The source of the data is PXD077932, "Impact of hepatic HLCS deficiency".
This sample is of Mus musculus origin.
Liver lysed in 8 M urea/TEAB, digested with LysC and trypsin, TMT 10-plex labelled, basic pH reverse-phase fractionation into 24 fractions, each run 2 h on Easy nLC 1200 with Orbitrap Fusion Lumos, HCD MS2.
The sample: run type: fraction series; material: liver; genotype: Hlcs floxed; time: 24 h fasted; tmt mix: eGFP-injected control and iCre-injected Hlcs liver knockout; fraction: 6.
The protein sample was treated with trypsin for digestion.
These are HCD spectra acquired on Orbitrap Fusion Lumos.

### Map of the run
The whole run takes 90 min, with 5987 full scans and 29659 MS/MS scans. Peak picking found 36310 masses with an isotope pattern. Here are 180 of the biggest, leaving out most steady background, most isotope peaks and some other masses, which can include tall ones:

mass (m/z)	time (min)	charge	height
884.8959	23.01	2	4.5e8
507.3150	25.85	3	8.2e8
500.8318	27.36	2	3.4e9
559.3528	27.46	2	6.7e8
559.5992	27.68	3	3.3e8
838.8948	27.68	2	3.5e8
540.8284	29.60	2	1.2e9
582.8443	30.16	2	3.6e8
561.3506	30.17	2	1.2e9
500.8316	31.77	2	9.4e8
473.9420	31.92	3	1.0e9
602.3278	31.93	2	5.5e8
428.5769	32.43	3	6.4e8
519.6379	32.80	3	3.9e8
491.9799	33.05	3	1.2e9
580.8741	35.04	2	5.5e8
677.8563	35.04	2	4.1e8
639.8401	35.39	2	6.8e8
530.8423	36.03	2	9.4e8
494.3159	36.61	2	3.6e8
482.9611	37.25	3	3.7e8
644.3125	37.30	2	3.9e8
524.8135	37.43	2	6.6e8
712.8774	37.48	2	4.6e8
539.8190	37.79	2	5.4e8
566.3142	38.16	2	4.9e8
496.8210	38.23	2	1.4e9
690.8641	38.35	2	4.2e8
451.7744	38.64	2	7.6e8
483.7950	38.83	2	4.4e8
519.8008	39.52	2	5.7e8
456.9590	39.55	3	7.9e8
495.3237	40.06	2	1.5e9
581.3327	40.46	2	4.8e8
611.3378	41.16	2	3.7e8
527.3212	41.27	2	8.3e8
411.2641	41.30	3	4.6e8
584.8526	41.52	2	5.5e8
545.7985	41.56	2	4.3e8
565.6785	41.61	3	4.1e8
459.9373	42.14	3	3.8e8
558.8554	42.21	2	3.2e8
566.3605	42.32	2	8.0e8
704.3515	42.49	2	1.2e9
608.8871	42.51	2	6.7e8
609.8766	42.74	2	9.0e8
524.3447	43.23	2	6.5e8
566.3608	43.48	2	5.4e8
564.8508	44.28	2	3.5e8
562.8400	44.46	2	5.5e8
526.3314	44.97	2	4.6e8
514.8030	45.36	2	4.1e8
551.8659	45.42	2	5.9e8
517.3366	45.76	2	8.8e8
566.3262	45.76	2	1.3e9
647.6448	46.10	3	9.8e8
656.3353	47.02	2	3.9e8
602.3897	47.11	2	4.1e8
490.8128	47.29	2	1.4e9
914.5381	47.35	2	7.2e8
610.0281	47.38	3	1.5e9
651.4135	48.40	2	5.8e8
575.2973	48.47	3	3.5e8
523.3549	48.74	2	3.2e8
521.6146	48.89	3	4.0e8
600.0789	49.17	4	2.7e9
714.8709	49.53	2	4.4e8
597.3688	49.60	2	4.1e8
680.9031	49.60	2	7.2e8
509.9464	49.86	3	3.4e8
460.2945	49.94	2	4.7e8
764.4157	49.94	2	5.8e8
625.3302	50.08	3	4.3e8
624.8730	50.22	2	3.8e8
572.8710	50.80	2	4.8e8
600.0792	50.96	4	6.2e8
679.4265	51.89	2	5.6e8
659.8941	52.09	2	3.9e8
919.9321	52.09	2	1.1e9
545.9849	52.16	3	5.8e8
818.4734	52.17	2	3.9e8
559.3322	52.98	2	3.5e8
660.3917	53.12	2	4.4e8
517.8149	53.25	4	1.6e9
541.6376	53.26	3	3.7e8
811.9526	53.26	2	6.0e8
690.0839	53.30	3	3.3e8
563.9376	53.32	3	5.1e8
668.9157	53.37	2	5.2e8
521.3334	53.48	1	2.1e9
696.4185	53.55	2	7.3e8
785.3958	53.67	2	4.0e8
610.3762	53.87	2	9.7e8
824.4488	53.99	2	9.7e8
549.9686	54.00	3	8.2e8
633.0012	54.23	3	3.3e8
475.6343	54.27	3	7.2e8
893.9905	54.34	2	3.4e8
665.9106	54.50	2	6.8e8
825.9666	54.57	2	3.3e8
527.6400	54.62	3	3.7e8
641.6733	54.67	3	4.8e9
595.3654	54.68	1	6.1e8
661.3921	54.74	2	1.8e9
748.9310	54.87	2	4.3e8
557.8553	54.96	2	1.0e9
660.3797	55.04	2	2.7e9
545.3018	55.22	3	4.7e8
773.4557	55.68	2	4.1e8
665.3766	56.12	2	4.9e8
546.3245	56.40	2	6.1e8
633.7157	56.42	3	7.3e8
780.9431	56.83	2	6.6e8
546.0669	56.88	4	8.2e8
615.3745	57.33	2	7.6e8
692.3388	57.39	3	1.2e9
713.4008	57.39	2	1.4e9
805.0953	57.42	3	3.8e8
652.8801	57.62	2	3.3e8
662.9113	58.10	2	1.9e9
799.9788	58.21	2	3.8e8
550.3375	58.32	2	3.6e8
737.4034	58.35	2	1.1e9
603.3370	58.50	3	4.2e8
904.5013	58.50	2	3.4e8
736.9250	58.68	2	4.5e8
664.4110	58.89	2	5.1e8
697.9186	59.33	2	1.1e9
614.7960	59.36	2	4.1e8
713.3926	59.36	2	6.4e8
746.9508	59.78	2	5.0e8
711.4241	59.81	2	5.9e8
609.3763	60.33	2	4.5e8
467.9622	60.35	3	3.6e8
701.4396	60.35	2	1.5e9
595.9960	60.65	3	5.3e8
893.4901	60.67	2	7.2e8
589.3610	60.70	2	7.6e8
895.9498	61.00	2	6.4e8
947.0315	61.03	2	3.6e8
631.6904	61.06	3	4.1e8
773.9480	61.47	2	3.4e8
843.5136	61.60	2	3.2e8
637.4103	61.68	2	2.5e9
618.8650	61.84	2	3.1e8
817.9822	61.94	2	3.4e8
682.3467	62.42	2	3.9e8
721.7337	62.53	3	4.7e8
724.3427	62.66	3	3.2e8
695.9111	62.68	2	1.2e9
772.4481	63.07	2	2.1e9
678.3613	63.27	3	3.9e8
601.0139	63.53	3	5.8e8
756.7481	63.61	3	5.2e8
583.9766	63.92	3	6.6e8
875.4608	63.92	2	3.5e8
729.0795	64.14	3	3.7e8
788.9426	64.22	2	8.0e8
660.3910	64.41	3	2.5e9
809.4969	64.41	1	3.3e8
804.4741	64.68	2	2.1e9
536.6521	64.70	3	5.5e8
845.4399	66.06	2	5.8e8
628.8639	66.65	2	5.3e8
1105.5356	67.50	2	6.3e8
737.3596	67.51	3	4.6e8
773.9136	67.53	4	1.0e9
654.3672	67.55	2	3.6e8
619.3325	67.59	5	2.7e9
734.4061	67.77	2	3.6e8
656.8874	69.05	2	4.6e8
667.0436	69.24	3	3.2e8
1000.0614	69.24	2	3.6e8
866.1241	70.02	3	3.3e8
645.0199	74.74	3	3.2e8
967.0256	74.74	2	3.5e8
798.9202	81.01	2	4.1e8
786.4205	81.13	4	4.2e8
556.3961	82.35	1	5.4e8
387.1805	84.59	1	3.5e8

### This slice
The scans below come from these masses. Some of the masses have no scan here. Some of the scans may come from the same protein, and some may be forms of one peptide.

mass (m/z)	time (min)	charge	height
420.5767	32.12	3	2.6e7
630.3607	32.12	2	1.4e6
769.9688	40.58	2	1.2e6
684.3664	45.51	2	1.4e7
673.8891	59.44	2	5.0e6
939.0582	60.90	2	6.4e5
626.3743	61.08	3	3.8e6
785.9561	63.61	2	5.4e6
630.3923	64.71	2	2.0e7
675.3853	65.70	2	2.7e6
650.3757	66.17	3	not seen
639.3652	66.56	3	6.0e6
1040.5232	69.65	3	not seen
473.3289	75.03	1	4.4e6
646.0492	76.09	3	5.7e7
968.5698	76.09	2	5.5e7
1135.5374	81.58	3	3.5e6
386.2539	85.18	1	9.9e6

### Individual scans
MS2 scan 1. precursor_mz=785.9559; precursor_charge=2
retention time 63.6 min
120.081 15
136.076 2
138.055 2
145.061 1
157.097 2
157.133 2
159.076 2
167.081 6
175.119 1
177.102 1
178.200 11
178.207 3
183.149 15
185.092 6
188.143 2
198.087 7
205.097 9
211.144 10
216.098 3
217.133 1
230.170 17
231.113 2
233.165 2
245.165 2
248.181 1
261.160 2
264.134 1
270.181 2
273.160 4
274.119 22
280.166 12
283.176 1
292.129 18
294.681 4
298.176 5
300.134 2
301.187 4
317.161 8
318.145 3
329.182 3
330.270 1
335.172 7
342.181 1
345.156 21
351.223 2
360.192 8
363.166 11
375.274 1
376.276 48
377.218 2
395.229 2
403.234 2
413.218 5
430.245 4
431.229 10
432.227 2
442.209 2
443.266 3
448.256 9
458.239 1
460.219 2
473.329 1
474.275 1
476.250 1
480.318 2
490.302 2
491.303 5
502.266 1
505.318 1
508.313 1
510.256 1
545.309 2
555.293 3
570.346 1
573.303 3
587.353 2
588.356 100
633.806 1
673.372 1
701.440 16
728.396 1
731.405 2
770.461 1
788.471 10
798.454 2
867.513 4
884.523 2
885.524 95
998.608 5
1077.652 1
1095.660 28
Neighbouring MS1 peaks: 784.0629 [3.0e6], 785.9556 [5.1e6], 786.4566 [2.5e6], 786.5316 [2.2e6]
Rank 1: FGSAIPIPSLPDK(tmt) (confidence 99%)
Peak assignments: 120.081 = Imm-F, 145.061 = int. GS, 157.097 = int. PS-CO, 159.076 = int. SA, 167.081 = int. PS-H2O, 177.102 = a2, 183.149 = int. IP-CO, 185.092 = int. PS, 198.087 = int. GSA-H2O, 205.097 = b2, 211.144 = int. IP, 216.098 = int. GSA, 230.170 = tag ion, 264.134 = a3, 274.119 = b3-H2O, 280.166 = int. IPS-H2O, 292.129 = b3, 298.176 = int. IPS, 329.182 = int. GSAI, 335.172 = a4, 345.156 = b4-H2O, 363.166 = b4, 376.276 = y1, 395.229 = int. PIPS, 443.266 = y6²⁺, 448.256 = a5, 458.239 = b5-H2O, 474.275 = y2-NH3, 476.250 = b5, 491.303 = y2, 508.313 = int. PIPSL, 510.256 = int. PSLPD, 545.309 = a6, 555.293 = b6-H2O, 570.346 = y3-H2O, 573.303 = b6, 588.356 = y3, 701.440 = y4, 770.461 = y5-H2O, 788.471 = y5, 867.513 = y6-H2O, 885.524 = y6, 998.608 = y7, 1077.652 = y8-H2O, 1095.660 = y8

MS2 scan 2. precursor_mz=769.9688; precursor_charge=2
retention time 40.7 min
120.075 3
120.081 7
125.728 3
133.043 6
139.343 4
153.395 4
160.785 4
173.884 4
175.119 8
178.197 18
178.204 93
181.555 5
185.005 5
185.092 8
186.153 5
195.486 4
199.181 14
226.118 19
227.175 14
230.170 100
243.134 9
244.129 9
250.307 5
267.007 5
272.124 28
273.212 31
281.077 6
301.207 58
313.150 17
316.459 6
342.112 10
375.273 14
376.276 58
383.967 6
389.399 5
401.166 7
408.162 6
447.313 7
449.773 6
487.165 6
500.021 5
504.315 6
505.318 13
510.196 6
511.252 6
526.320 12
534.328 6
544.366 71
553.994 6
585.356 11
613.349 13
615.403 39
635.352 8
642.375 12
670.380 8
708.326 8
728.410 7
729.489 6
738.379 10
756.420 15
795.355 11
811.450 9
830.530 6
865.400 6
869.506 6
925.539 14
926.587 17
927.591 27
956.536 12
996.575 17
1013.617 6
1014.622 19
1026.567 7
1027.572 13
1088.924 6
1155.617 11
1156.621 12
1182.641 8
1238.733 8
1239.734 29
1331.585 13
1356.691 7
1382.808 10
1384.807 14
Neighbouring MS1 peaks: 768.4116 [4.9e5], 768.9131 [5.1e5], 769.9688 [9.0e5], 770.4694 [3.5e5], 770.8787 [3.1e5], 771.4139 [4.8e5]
Rank 1: (tmt)-APQSPTLAPAK(tmt) (confidence 99%)
Peak assignments: 230.170 = tag ion, 273.212 = a1, 301.207 = b1, 313.150 = int. PQS, 376.276 = y1, 447.313 = y2, 511.252 = int. PQSPT, 526.320 = b3, 544.366 = y3, 585.356 = a4, 613.349 = b4, 615.403 = y4, 811.450 = b6, 926.587 = y7, 1013.617 = y8, 1238.733 = y10

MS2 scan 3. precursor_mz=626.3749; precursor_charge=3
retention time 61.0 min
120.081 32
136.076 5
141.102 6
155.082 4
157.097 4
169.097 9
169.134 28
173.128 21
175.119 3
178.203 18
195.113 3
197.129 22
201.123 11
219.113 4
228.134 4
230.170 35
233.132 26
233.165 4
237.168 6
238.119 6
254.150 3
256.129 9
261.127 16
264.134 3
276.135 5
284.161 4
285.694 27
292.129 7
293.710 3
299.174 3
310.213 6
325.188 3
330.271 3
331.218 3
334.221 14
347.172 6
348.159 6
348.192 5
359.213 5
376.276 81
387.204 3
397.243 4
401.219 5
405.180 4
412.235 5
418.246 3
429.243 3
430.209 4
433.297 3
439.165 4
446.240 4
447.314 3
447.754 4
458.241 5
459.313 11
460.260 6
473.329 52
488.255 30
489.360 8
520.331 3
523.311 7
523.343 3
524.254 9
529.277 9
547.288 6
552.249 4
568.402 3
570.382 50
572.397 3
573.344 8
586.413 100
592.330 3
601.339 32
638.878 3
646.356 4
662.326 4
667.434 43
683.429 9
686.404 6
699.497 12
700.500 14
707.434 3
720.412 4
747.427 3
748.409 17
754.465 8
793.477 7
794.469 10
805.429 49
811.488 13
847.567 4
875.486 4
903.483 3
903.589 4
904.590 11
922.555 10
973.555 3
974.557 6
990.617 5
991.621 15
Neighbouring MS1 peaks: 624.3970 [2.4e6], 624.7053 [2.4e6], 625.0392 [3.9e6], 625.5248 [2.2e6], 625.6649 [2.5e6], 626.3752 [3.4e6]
Rank 1: TVFAGAVPVLPASPPPK(tmt) (confidence 99%)
Peak assignments: 120.081 = Imm-F, 173.128 = a2, 201.123 = b2, 228.134 = int. GAV, 230.170 = tag ion, 237.168 = y2²⁺, 238.119 = int. PAS-H2O, 256.129 = int. PAS, 276.135 = int. FAG, 285.694 = y3²⁺, 299.174 = int. AGAV, 310.213 = int. PVL, 325.188 = int. GAVP, 334.221 = y4²⁺, 347.172 = int. FAGA, 348.192 = b3, 376.276 = y1, 401.219 = b4-H2O, 458.241 = b5-H2O, 473.329 = y2, 529.277 = b6-H2O, 547.288 = b6, 570.382 = y3, 646.356 = b7, 667.434 = y4, 754.465 = y5, 922.555 = y7

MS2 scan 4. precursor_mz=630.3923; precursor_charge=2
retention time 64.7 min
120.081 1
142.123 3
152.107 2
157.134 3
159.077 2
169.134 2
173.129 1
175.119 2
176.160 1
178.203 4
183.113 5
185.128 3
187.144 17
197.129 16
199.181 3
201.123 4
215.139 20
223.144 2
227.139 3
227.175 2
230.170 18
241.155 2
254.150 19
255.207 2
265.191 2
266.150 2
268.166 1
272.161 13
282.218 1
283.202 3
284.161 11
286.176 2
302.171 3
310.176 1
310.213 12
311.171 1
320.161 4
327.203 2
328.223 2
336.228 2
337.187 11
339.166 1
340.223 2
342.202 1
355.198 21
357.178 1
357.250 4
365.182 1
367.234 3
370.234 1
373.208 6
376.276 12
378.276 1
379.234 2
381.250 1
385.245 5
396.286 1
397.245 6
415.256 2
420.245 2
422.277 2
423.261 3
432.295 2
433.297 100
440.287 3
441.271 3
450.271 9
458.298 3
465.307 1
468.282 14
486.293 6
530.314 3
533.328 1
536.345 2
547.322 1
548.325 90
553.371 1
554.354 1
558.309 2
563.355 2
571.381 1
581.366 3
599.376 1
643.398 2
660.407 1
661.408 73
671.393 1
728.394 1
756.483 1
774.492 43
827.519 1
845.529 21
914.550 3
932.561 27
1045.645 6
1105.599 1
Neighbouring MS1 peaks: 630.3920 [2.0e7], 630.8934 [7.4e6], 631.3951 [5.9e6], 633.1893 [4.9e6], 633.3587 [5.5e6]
Rank 1: LTLSALIDGK(tmt) (confidence 98%)
Peak assignments: 157.134 = int. AL-CO, 159.077 = int. SA, 173.129 = int. LS-CO, 183.113 = int. LS-H2O, 185.128 = int. AL, 187.144 = a2, 197.129 = b2-H2O, 199.181 = int. LI-CO, 201.123 = int. LS, 215.139 = b2, 227.175 = int. LI, 230.170 = tag ion, 254.150 = int. LSA-H2O, 272.161 = int. LSA, 284.161 = int. TLS-H2O, 302.171 = int. TLS, 310.213 = b3-H2O, 328.223 = b3, 342.202 = int. LID, 373.208 = int. TLSA, 376.276 = y1, 379.234 = y5-NH3²⁺, 385.245 = int. LSAL, 397.245 = b4-H2O, 415.256 = b4, 433.297 = y2, 458.298 = a5, 468.282 = b5-H2O, 486.293 = b5, 530.314 = y3-H2O, 548.325 = y3, 571.381 = a6, 581.366 = b6-H2O, 599.376 = b6, 643.398 = y4-H2O, 661.408 = y4, 756.483 = y5-H2O, 774.492 = y5, 827.519 = y6-H2O, 845.529 = y6, 914.550 = y7-H2O, 932.561 = y7, 1045.645 = y8

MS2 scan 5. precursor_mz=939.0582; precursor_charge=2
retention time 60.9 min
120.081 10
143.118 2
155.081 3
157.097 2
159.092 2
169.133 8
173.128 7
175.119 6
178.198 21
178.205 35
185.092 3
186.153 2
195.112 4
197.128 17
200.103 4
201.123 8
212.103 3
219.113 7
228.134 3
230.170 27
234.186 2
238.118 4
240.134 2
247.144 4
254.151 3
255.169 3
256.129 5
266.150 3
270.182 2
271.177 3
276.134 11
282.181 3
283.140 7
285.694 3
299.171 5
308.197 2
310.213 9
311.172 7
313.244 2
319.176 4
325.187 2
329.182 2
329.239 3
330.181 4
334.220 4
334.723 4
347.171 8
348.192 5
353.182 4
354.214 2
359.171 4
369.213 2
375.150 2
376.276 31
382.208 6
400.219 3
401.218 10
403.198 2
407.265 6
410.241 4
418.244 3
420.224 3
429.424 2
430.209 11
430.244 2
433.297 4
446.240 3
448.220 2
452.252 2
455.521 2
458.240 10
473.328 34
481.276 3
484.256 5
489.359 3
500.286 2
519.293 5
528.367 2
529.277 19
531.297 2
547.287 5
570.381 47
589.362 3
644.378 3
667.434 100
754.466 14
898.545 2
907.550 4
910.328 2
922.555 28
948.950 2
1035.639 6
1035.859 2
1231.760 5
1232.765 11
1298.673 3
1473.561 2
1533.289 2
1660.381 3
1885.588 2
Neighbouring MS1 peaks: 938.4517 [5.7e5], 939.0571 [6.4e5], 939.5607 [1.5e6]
Same neutral mass as scan 3, in a different charge state and at about the same time. Shared peaks include that scan's b3, b6, y1, y2, y3, y4, y5 and y7.
Rank 1: TVFAGAVPVLPASPPPK(tmt) (confidence 99%)
Peak assignments: 120.081 = Imm-F, 157.097 = int. SP-CO, 169.133 = int. VP-CO, 173.128 = a2, 185.092 = int. SP, 195.112 = int. PP, 197.128 = int. VP, 200.103 = int. AGA, 201.123 = b2, 219.113 = int. FA, 228.134 = int. GAV, 230.170 = tag ion, 238.118 = int. PAS-H2O, 247.144 = int. VF, 256.129 = int. PAS, 276.134 = int. FAG, 282.181 = int. LPA, 299.171 = int. AGAV, 310.213 = int. PVL, 325.187 = int. GAVP, 330.181 = b3-H2O, 347.171 = int. FAGA, 348.192 = b3, 353.182 = int. PASP, 369.213 = int. LPAS, 376.276 = y1, 401.218 = b4-H2O, 407.265 = int. PVLP, 458.240 = b5-H2O, 473.328 = y2, 519.293 = a6, 529.277 = b6-H2O, 547.287 = b6, 570.381 = y3, 667.434 = y4, 754.466 = y5, 922.555 = y7, 1035.639 = y8, 1231.760 = y10

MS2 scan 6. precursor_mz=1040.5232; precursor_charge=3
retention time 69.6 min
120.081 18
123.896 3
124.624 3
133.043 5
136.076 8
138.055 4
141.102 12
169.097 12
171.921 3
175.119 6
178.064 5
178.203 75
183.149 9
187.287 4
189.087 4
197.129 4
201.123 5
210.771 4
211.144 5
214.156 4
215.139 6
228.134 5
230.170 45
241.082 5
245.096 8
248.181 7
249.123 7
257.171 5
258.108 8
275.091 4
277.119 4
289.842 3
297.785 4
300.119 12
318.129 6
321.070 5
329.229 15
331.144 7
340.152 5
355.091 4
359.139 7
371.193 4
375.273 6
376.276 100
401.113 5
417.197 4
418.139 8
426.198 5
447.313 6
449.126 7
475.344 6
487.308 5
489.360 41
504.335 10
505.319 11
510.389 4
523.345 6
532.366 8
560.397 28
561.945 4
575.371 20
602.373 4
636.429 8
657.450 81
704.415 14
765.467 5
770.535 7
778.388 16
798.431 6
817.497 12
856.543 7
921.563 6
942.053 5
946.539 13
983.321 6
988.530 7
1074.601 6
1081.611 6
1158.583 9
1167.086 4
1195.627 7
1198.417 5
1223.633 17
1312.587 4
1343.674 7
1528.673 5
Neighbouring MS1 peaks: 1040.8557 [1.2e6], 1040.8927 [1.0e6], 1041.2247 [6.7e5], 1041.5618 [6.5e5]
Rank 1: TSEVQELQNDLDRETSSLQELEAQK(tmt) (confidence 99%)
Peak assignments: 189.087 = b2, 230.170 = tag ion, 300.119 = b3-H2O, 318.129 = b3, 371.193 = int. QEL, 376.276 = y1, 417.197 = b4, 487.308 = y2-NH3, 504.335 = y2, 575.371 = y3, 704.415 = y4, 817.497 = y5, 946.539 = y6, 988.530 = y15²⁺, 1074.601 = y7, 1158.583 = y18-NH3²⁺, 1167.086 = y18²⁺, 1223.633 = y19²⁺, 1343.674 = y21-NH3²⁺

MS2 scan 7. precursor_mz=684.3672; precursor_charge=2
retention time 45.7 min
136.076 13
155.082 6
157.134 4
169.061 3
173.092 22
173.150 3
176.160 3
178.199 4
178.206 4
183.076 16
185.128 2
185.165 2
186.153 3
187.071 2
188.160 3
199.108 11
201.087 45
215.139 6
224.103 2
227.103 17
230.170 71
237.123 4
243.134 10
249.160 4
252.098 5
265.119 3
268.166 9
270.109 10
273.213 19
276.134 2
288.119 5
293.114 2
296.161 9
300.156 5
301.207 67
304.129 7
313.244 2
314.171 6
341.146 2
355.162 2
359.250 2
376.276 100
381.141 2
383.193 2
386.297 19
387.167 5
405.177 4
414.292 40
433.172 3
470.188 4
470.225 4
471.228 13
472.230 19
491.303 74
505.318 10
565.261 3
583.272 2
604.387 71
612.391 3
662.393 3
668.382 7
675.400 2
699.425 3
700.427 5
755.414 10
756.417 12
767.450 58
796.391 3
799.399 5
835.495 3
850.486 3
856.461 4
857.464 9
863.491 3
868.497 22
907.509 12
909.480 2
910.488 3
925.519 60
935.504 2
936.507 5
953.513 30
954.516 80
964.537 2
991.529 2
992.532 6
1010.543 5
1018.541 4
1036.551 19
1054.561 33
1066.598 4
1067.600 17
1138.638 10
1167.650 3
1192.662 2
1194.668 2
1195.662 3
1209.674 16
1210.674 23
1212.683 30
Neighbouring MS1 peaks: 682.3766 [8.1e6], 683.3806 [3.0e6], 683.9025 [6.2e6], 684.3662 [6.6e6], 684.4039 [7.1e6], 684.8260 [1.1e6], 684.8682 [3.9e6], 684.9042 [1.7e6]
Rank 1: EAIEGTYIDK(tmt) (confidence 99%)
Peak assignments: 136.076 = Imm-Y, 157.134 = int. AI-CO, 169.061 = int. EG-H2O, 173.092 = a2, 183.076 = b2-H2O, 185.128 = int. AI, 187.071 = int. EG, 201.087 = b2, 215.139 = int. IE-CO, 230.170 = tag ion, 237.123 = int. TY-CO, 243.134 = int. IE, 265.119 = int. TY, 270.109 = int. EGT-H2O, 288.119 = int. EGT, 296.161 = b3-H2O, 300.156 = int. IEG, 314.171 = b3, 359.250 = y1-NH3, 376.276 = y1, 491.303 = y2, 583.272 = b6-H2O, 604.387 = y3, 767.450 = y4, 850.486 = y5-H2O, 868.497 = y5, 907.509 = y6-H2O, 925.519 = y6, 1036.551 = y7-H2O, 1054.561 = y7, 1167.650 = y8

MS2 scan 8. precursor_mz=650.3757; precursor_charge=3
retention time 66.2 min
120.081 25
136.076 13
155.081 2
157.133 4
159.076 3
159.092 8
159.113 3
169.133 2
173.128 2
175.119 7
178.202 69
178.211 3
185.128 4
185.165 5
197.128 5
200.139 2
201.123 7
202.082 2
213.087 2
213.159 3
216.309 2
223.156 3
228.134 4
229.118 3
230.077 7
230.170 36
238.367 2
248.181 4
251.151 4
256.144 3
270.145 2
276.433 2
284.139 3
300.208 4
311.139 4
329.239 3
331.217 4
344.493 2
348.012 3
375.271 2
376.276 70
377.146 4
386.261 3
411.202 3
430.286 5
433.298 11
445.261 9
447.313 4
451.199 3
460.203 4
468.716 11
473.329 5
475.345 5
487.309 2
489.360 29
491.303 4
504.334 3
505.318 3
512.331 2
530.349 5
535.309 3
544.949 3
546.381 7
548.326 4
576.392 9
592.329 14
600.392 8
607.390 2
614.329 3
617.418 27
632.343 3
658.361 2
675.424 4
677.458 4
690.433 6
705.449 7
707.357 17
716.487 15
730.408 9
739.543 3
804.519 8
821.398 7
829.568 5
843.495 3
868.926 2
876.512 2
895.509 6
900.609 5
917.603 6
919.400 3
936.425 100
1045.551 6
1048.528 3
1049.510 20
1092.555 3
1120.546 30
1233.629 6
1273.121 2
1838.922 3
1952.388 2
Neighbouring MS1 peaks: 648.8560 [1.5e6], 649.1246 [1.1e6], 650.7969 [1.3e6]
Rank 1: (tmt)-TNFDNDIALVQLK(tmt) (confidence 99%)
Peak assignments: 120.081 = Imm-F, 157.133 = int. IA-CO, 185.128 = int. IA, 185.165 = int. LV-CO, 200.139 = int. VQ-CO, 201.123 = int. DI-CO, 202.082 = int. DN-CO, 213.159 = int. LV, 228.134 = int. VQ, 229.118 = int. DI, 230.077 = int. DN, 230.170 = tag ion, 331.217 = b1, 376.276 = y1, 377.146 = int. NFD, 445.261 = b2, 489.360 = y2, 592.329 = b3, 600.392 = y3-NH3, 617.418 = y3, 707.357 = b4, 716.487 = y4, 821.398 = b5, 829.568 = y5, 900.609 = y6, 919.400 = b6-NH3, 936.425 = b6, 1049.510 = b7, 1092.555 = a8, 1120.546 = b8, 1233.629 = b9

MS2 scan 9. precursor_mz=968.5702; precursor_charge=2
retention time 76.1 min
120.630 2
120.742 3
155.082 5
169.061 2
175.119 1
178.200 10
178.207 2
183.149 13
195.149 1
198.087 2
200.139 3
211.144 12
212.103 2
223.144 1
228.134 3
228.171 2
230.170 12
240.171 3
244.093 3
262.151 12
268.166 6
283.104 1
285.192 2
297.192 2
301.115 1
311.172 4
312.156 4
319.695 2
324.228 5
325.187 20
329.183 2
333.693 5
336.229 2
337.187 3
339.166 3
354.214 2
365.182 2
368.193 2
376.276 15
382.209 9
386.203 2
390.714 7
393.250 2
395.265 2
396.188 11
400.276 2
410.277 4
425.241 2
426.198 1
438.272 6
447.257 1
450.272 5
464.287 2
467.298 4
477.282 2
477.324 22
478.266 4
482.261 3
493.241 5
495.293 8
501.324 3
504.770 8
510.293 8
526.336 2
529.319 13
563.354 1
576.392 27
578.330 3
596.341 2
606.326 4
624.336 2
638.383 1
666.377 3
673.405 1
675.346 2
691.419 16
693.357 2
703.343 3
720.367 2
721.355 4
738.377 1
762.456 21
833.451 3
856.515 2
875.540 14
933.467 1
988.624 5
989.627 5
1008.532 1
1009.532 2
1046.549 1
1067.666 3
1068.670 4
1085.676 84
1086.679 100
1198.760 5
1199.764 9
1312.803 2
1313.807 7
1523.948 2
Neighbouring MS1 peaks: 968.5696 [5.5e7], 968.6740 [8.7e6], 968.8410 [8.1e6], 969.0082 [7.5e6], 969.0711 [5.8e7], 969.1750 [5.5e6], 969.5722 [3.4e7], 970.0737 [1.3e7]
Rank 1: EGGLGPLNIPLLADVTK(tmt) (confidence 99%)
Peak assignments: 169.061 = b2-H2O, 228.134 = int. GGL, 230.170 = tag ion, 244.093 = b3, 268.166 = int. LGP, 324.228 = int. IPL, 325.187 = int. PLN, 339.166 = b4-H2O, 376.276 = y1, 382.209 = int. GPLN, 395.265 = int. PLLA, 396.188 = b5-H2O, 438.272 = int. PLNI, 477.324 = y2, 493.241 = b6-H2O, 510.293 = int. PLLAD, 576.392 = y3, 596.341 = a7, 606.326 = b7-H2O, 624.336 = b7, 673.405 = y4-H2O, 691.419 = y4, 720.367 = b8-H2O, 721.355 = b8-NH3, 738.377 = b8, 762.456 = y5, 833.451 = b9-H2O, 875.540 = y6, 988.624 = y7, 989.627 = y7 iso1, 1067.666 = y8-H2O, 1068.670 = y8-H2O iso1, 1085.676 = y8, 1086.679 = y8 iso1, 1198.760 = y9, 1312.803 = y10

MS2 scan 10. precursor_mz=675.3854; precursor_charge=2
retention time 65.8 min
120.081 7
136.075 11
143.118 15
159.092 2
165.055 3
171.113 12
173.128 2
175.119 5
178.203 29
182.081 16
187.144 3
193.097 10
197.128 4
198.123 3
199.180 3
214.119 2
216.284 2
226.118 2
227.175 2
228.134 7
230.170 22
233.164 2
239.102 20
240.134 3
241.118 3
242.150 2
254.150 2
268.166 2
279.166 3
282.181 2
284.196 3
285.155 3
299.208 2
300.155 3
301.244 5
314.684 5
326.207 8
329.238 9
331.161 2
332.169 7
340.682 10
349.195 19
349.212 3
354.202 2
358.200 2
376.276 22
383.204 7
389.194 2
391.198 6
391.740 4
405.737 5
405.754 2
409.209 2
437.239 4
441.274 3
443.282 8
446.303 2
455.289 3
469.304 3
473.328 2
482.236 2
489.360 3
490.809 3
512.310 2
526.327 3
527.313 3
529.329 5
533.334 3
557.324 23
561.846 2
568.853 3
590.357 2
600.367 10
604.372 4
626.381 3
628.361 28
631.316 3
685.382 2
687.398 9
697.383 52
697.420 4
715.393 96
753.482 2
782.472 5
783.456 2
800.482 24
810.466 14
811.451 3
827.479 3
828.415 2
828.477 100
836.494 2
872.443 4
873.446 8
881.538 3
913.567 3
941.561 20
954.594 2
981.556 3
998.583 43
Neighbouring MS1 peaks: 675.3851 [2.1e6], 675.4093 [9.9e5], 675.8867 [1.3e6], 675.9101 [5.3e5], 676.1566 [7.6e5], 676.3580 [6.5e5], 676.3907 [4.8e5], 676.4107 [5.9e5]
Rank 1: (tmt)-VNNASLIGLGY (confidence 99%)
Peak assignments: 136.075 = Imm-Y, 143.118 = int. IG-CO, 171.113 = int. IG, 182.081 = y1, 199.180 = int. LI-CO, 227.175 = int. LI, 228.134 = int. GLG, 230.170 = tag ion, 239.102 = y2, 284.196 = int. LIG, 301.244 = a1, 329.238 = b1, 391.198 = y4-H2O, 409.209 = y4, 443.282 = b2, 529.329 = a3, 557.324 = b3, 600.367 = a4, 628.361 = b4, 687.398 = a5, 697.383 = b5-H2O, 715.393 = b5, 800.482 = a6, 810.466 = b6-H2O, 811.451 = b6-NH3, 828.477 = b6, 913.567 = a7, 941.561 = b7, 981.556 = b8-NH3, 998.583 = b8

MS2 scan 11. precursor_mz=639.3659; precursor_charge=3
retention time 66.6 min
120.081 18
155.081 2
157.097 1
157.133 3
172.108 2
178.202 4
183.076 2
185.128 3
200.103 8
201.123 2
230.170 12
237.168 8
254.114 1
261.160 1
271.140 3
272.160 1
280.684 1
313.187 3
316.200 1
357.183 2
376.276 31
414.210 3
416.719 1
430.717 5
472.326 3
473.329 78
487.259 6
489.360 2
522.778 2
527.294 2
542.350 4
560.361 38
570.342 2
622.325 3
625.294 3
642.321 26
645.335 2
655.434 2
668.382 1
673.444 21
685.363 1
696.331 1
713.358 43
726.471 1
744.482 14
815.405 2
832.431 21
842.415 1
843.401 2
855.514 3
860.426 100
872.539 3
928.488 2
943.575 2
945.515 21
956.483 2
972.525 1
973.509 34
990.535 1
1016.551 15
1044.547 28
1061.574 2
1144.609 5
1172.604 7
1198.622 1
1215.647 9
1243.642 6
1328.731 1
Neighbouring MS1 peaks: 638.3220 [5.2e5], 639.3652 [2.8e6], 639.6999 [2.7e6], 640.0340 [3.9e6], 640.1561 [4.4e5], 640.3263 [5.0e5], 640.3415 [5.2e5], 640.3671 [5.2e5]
Rank 1: RQELDAFLAQALSPK(tmt) (confidence 99%)
Peak assignments: 120.081 = Imm-F, 157.133 = int. LA-CO, 172.108 = int. AQ-CO, 185.128 = int. LA, 200.103 = int. AQ, 201.123 = int. LS, 230.170 = tag ion, 237.168 = y2²⁺, 261.160 = int. FL, 271.140 = int. AQA, 272.160 = int. ALS, 280.684 = y3²⁺, 313.187 = int. LAQ, 357.183 = b6²⁺, 376.276 = y1, 414.210 = b3, 430.717 = b7²⁺, 473.329 = y2, 487.259 = b8²⁺, 522.778 = b9²⁺, 527.294 = b4, 542.350 = y3-H2O, 560.361 = y3, 622.325 = b11²⁺, 625.294 = b5-NH3, 642.321 = b5, 655.434 = y4-H2O, 673.444 = y4, 685.363 = a6, 696.331 = b6-NH3, 713.358 = b6, 726.471 = y5-H2O, 744.482 = y5, 832.431 = a7, 842.415 = b7-H2O, 843.401 = b7-NH3, 855.514 = y6-NH3, 860.426 = b7, 872.539 = y6, 943.575 = y7, 945.515 = a8, 956.483 = b8-NH3, 973.509 = b8, 1016.551 = a9, 1044.547 = b9, 1144.609 = a10, 1172.604 = b10, 1215.647 = a11, 1243.642 = b11

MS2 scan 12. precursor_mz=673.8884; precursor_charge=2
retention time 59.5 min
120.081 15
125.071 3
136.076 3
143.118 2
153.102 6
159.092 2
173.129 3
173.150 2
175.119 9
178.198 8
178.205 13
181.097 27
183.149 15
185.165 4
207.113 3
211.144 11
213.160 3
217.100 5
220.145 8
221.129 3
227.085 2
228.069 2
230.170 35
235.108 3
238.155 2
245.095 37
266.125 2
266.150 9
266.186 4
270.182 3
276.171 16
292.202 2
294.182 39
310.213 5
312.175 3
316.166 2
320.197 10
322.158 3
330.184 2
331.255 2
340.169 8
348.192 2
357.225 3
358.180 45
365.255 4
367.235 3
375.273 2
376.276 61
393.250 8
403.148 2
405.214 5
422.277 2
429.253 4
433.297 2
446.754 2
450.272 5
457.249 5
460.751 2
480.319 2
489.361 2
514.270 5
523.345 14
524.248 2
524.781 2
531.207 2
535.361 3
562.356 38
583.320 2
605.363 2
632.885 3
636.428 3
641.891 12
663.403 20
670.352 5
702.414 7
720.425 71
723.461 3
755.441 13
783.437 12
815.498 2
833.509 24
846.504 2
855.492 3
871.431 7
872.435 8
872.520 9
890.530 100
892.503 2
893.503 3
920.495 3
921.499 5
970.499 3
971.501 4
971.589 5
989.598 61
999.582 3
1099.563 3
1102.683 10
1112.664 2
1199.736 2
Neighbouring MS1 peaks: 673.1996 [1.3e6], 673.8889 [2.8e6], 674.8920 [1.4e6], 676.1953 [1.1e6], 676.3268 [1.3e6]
Rank 1: M(ox)PIVGLGTWK(tmt) (confidence 95%)
Peak assignments: 159.092 = Imm-W, 181.097 = b2-CH4SO, 183.149 = int. PI-CO, 185.165 = int. IV-CO, 211.144 = int. PI, 213.160 = int. IV, 217.100 = a2, 227.085 = b2-H2O, 230.170 = tag ion, 245.095 = b2, 270.182 = int. IVG, 294.182 = b3-CH4SO, 310.213 = int. PIV, 330.184 = a3, 340.169 = b3-H2O, 358.180 = b3, 367.235 = int. PIVG, 376.276 = y1, 393.250 = b4-CH4SO, 429.253 = a4, 450.272 = b5-CH4SO, 457.249 = b4, 480.319 = int. PIVGL, 514.270 = b5, 562.356 = y2, 641.891 = p-CH4SO²⁺, 663.403 = y3, 702.414 = y4-H2O, 720.425 = y4, 815.498 = y5-H2O, 833.509 = y5, 872.520 = y6-H2O, 890.530 = y6, 971.501 = b9, 971.589 = y7-H2O, 989.598 = y7, 1102.683 = y8, 1199.736 = y9

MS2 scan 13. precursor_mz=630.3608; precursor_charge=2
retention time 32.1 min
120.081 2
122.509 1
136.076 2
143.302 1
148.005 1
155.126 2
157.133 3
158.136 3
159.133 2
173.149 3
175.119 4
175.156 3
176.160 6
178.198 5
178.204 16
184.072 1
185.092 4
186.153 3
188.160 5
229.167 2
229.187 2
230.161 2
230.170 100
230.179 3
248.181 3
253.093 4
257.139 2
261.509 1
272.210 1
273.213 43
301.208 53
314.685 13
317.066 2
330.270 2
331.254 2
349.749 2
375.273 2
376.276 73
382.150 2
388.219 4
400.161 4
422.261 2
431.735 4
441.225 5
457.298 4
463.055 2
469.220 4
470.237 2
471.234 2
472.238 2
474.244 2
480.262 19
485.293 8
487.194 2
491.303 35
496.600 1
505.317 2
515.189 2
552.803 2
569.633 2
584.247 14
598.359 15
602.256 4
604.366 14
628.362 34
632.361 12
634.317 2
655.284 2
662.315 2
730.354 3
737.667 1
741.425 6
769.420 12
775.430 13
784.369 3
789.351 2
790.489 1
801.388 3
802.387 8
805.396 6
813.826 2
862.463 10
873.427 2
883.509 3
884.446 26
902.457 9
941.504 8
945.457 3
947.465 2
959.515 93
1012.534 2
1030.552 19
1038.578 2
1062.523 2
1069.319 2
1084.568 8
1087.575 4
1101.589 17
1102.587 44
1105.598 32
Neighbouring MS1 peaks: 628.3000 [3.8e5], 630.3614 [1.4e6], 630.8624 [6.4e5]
Rank 1: (tmt)-APSFHDK(tmt) (confidence 99%)
Peak assignments: 120.081 = Imm-F, 185.092 = int. PS, 230.170 = tag ion, 253.093 = int. HD, 273.213 = a1, 301.208 = b1, 376.276 = y1, 388.219 = y4²⁺, 400.161 = int. FHD, 431.735 = y5²⁺, 457.298 = a3, 469.220 = int. PSFH, 480.262 = y6²⁺, 485.293 = b3, 487.194 = int. SFHD, 491.303 = y2, 584.247 = int. PSFHD, 604.366 = a4, 628.362 = y3, 632.361 = b4, 741.425 = a5, 769.420 = b5, 775.430 = y4, 862.463 = y5, 884.446 = b6, 941.504 = y6-H2O, 959.515 = y6

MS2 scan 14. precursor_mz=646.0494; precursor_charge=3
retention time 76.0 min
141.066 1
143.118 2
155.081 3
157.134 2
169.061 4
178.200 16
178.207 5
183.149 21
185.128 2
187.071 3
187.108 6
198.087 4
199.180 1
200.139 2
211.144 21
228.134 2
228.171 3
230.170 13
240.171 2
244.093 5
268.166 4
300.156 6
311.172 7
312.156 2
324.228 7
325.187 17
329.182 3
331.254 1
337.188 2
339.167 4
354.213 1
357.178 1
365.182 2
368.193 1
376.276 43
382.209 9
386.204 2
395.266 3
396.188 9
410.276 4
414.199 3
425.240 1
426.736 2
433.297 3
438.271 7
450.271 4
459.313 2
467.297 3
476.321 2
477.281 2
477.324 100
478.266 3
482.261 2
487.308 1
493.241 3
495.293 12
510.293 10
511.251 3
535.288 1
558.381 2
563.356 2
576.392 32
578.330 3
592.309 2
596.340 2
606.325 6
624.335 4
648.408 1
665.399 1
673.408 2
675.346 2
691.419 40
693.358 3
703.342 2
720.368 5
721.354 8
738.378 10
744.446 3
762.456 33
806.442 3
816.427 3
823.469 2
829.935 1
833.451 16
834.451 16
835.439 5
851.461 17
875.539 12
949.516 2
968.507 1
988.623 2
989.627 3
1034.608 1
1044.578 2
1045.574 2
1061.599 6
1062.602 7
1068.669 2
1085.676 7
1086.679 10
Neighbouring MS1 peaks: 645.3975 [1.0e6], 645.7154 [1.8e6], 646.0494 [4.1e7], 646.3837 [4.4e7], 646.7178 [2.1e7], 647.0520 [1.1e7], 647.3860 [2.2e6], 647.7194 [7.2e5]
Same neutral mass as scan 9, in a different charge state and at about the same time. Recurring here: scan 9's y1, y2, y3, y4, y5, y6, y7 and y8.
Rank 1: EGGLGPLNIPLLADVTK(tmt) (confidence 99%)
Peak assignments: 155.081 = int. GP, 157.134 = int. LA-CO, 169.061 = b2-H2O, 183.149 = int. PL-CO, 185.128 = int. LA, 187.071 = b2, 200.139 = int. LN-CO, 211.144 = int. PL, 228.134 = int. LN, 230.170 = tag ion, 244.093 = b3, 268.166 = int. LGP, 300.156 = int. LAD, 324.228 = int. IPL, 325.187 = int. PLN, 329.182 = a4, 339.167 = b4-H2O, 357.178 = b4, 376.276 = y1, 382.209 = int. GPLN, 386.204 = a5, 395.266 = int. PLLA, 396.188 = b5-H2O, 414.199 = b5, 438.271 = y6²⁺, 459.313 = y2-H2O, 477.324 = y2, 493.241 = b6-H2O, 510.293 = int. PLLAD, 511.251 = b6, 558.381 = y3-H2O, 576.392 = y3, 596.340 = a7, 606.325 = b7-H2O, 624.335 = b7, 648.408 = int. PLNIPL, 673.408 = y4-H2O, 691.419 = y4, 720.368 = b8-H2O, 721.354 = b8-NH3, 738.378 = b8, 744.446 = y5-H2O, 762.456 = y5, 823.469 = a9, 833.451 = b9-H2O, 834.451 = b9-H2O iso1, 851.461 = b9, 875.539 = y6, 988.623 = y7, 1044.578 = b11-NH3, 1045.574 = b11-NH3 iso1, 1061.599 = b11, 1062.602 = b11 iso1, 1085.676 = y8

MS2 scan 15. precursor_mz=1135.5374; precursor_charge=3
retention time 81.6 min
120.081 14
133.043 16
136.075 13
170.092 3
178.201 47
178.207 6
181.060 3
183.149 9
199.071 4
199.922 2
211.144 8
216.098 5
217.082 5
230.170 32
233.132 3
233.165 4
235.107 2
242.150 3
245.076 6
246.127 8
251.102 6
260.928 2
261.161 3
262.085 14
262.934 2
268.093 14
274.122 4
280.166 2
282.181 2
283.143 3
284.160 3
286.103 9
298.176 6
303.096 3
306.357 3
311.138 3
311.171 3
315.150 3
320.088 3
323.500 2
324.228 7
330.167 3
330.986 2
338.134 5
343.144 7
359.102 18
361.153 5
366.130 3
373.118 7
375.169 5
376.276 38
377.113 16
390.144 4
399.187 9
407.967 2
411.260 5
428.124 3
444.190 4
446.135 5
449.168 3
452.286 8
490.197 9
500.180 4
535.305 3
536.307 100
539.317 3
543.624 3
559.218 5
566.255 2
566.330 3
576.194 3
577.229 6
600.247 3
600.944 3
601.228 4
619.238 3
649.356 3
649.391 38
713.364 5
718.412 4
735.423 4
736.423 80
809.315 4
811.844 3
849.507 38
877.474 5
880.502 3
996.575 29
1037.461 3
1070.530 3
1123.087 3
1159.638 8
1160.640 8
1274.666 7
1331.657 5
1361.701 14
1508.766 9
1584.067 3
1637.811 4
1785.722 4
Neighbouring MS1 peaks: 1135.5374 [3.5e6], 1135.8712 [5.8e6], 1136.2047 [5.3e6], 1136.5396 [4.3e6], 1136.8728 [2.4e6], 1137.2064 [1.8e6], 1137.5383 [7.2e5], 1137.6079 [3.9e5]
Rank 1: DTC(cam)LSYSPLLQNM(ox)IDEFSDYFLSLC(cam)K(tmt) (confidence 99%)
Peak assignments: 120.081 = Imm-F, 133.043 = Imm-C(cam), 136.075 = Imm-Y, 183.149 = int. PL-CO, 199.071 = b2-H2O, 211.144 = int. PL, 217.082 = b2, 230.170 = tag ion, 233.165 = int. FL-CO, 235.107 = int. FS, 242.150 = int. LQ, 245.076 = int. DE, 246.127 = int. C(cam)L-CO, 251.102 = int. SY, 261.161 = int. FL, 262.085 = int. TC(cam), 274.122 = int. C(cam)L, 280.166 = int. SPL-H2O, 283.143 = int. YF-CO, 298.176 = int. SPL, 311.138 = int. YF, 324.228 = int. PLL, 338.134 = int. SYS, 343.144 = int. C(cam)LS-H2O, 359.102 = b3-H2O, 361.153 = int. C(cam)LS, 366.130 = int. SDY, 375.169 = int. TC(cam)L, 376.276 = y1, 377.113 = b3, 390.144 = int. QNM(ox), 411.260 = int. SPLL, 452.286 = int. PLLQ, 490.197 = b4, 536.307 = y2, 559.218 = b5-H2O, 566.330 = int. PLLQN, 577.229 = b5, 649.391 = y3, 713.364 = int. PLLQNM(ox), 718.412 = y4-H2O, 736.423 = y4, 809.315 = b7-H2O, 849.507 = y5, 996.575 = y6, 1037.461 = b9, 1159.638 = y7, 1160.640 = y7 iso1, 1274.666 = y8, 1361.701 = y9, 1508.766 = y10, 1637.811 = y11

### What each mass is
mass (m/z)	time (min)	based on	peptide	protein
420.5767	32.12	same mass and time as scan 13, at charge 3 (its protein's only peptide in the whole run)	(tmt)-APSFHDK(tmt)	Cox7b (rests on one peptide)
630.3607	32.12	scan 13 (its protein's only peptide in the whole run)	(tmt)-APSFHDK(tmt)	Cox7b (rests on one peptide)
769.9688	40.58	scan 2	(tmt)-APQSPTLAPAK(tmt)	Cxadr
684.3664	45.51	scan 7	EAIEGTYIDK(tmt)	Rps11
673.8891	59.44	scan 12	M(ox)PIVGLGTWK(tmt)	Akr1b8 (or a close relative)
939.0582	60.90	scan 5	TVFAGAVPVLPASPPPK(tmt)	Eps15l1
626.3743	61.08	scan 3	TVFAGAVPVLPASPPPK(tmt)	Eps15l1
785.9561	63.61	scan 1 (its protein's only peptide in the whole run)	FGSAIPIPSLPDK(tmt)	Snx9 (rests on one peptide)
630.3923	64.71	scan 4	LTLSALIDGK(tmt)	Vdac3 (or a close relative)
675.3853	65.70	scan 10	(tmt)-VNNASLIGLGY	Vdac3
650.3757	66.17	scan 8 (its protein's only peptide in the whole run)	(tmt)-TNFDNDIALVQLK(tmt)	C1s2 (or a close relative) (rests on one peptide)
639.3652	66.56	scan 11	RQELDAFLAQALSPK(tmt)	FAM120A
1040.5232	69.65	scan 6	TSEVQELQNDLDRETSSLQELEAQK(tmt)	Eps15l1
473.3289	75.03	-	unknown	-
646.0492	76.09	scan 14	EGGLGPLNIPLLADVTK(tmt)	Prdx2
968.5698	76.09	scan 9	EGGLGPLNIPLLADVTK(tmt)	Prdx2
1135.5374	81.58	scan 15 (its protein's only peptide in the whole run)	DTC(cam)LSYSPLLQNM(ox)IDEFSDYFLSLC(cam)K(tmt)	Ugt2b17 (rests on one peptide)
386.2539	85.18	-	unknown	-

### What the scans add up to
- Scans 3, 5 and 6: 2 peptides of Epidermal growth factor receptor substrate 15-like 1 (Eps15l1, Q60902). These scans cover residues 217-233 and 416-440 of its 907 residues.
- Scans 4 and 10: 2 peptides of Non-selective voltage-gated ion channel VDAC3 (Vdac3, Q60931). These scans cover residues 237-247 and 257-266 of its 283 residues. 1 of the peptides could also come from a close relative.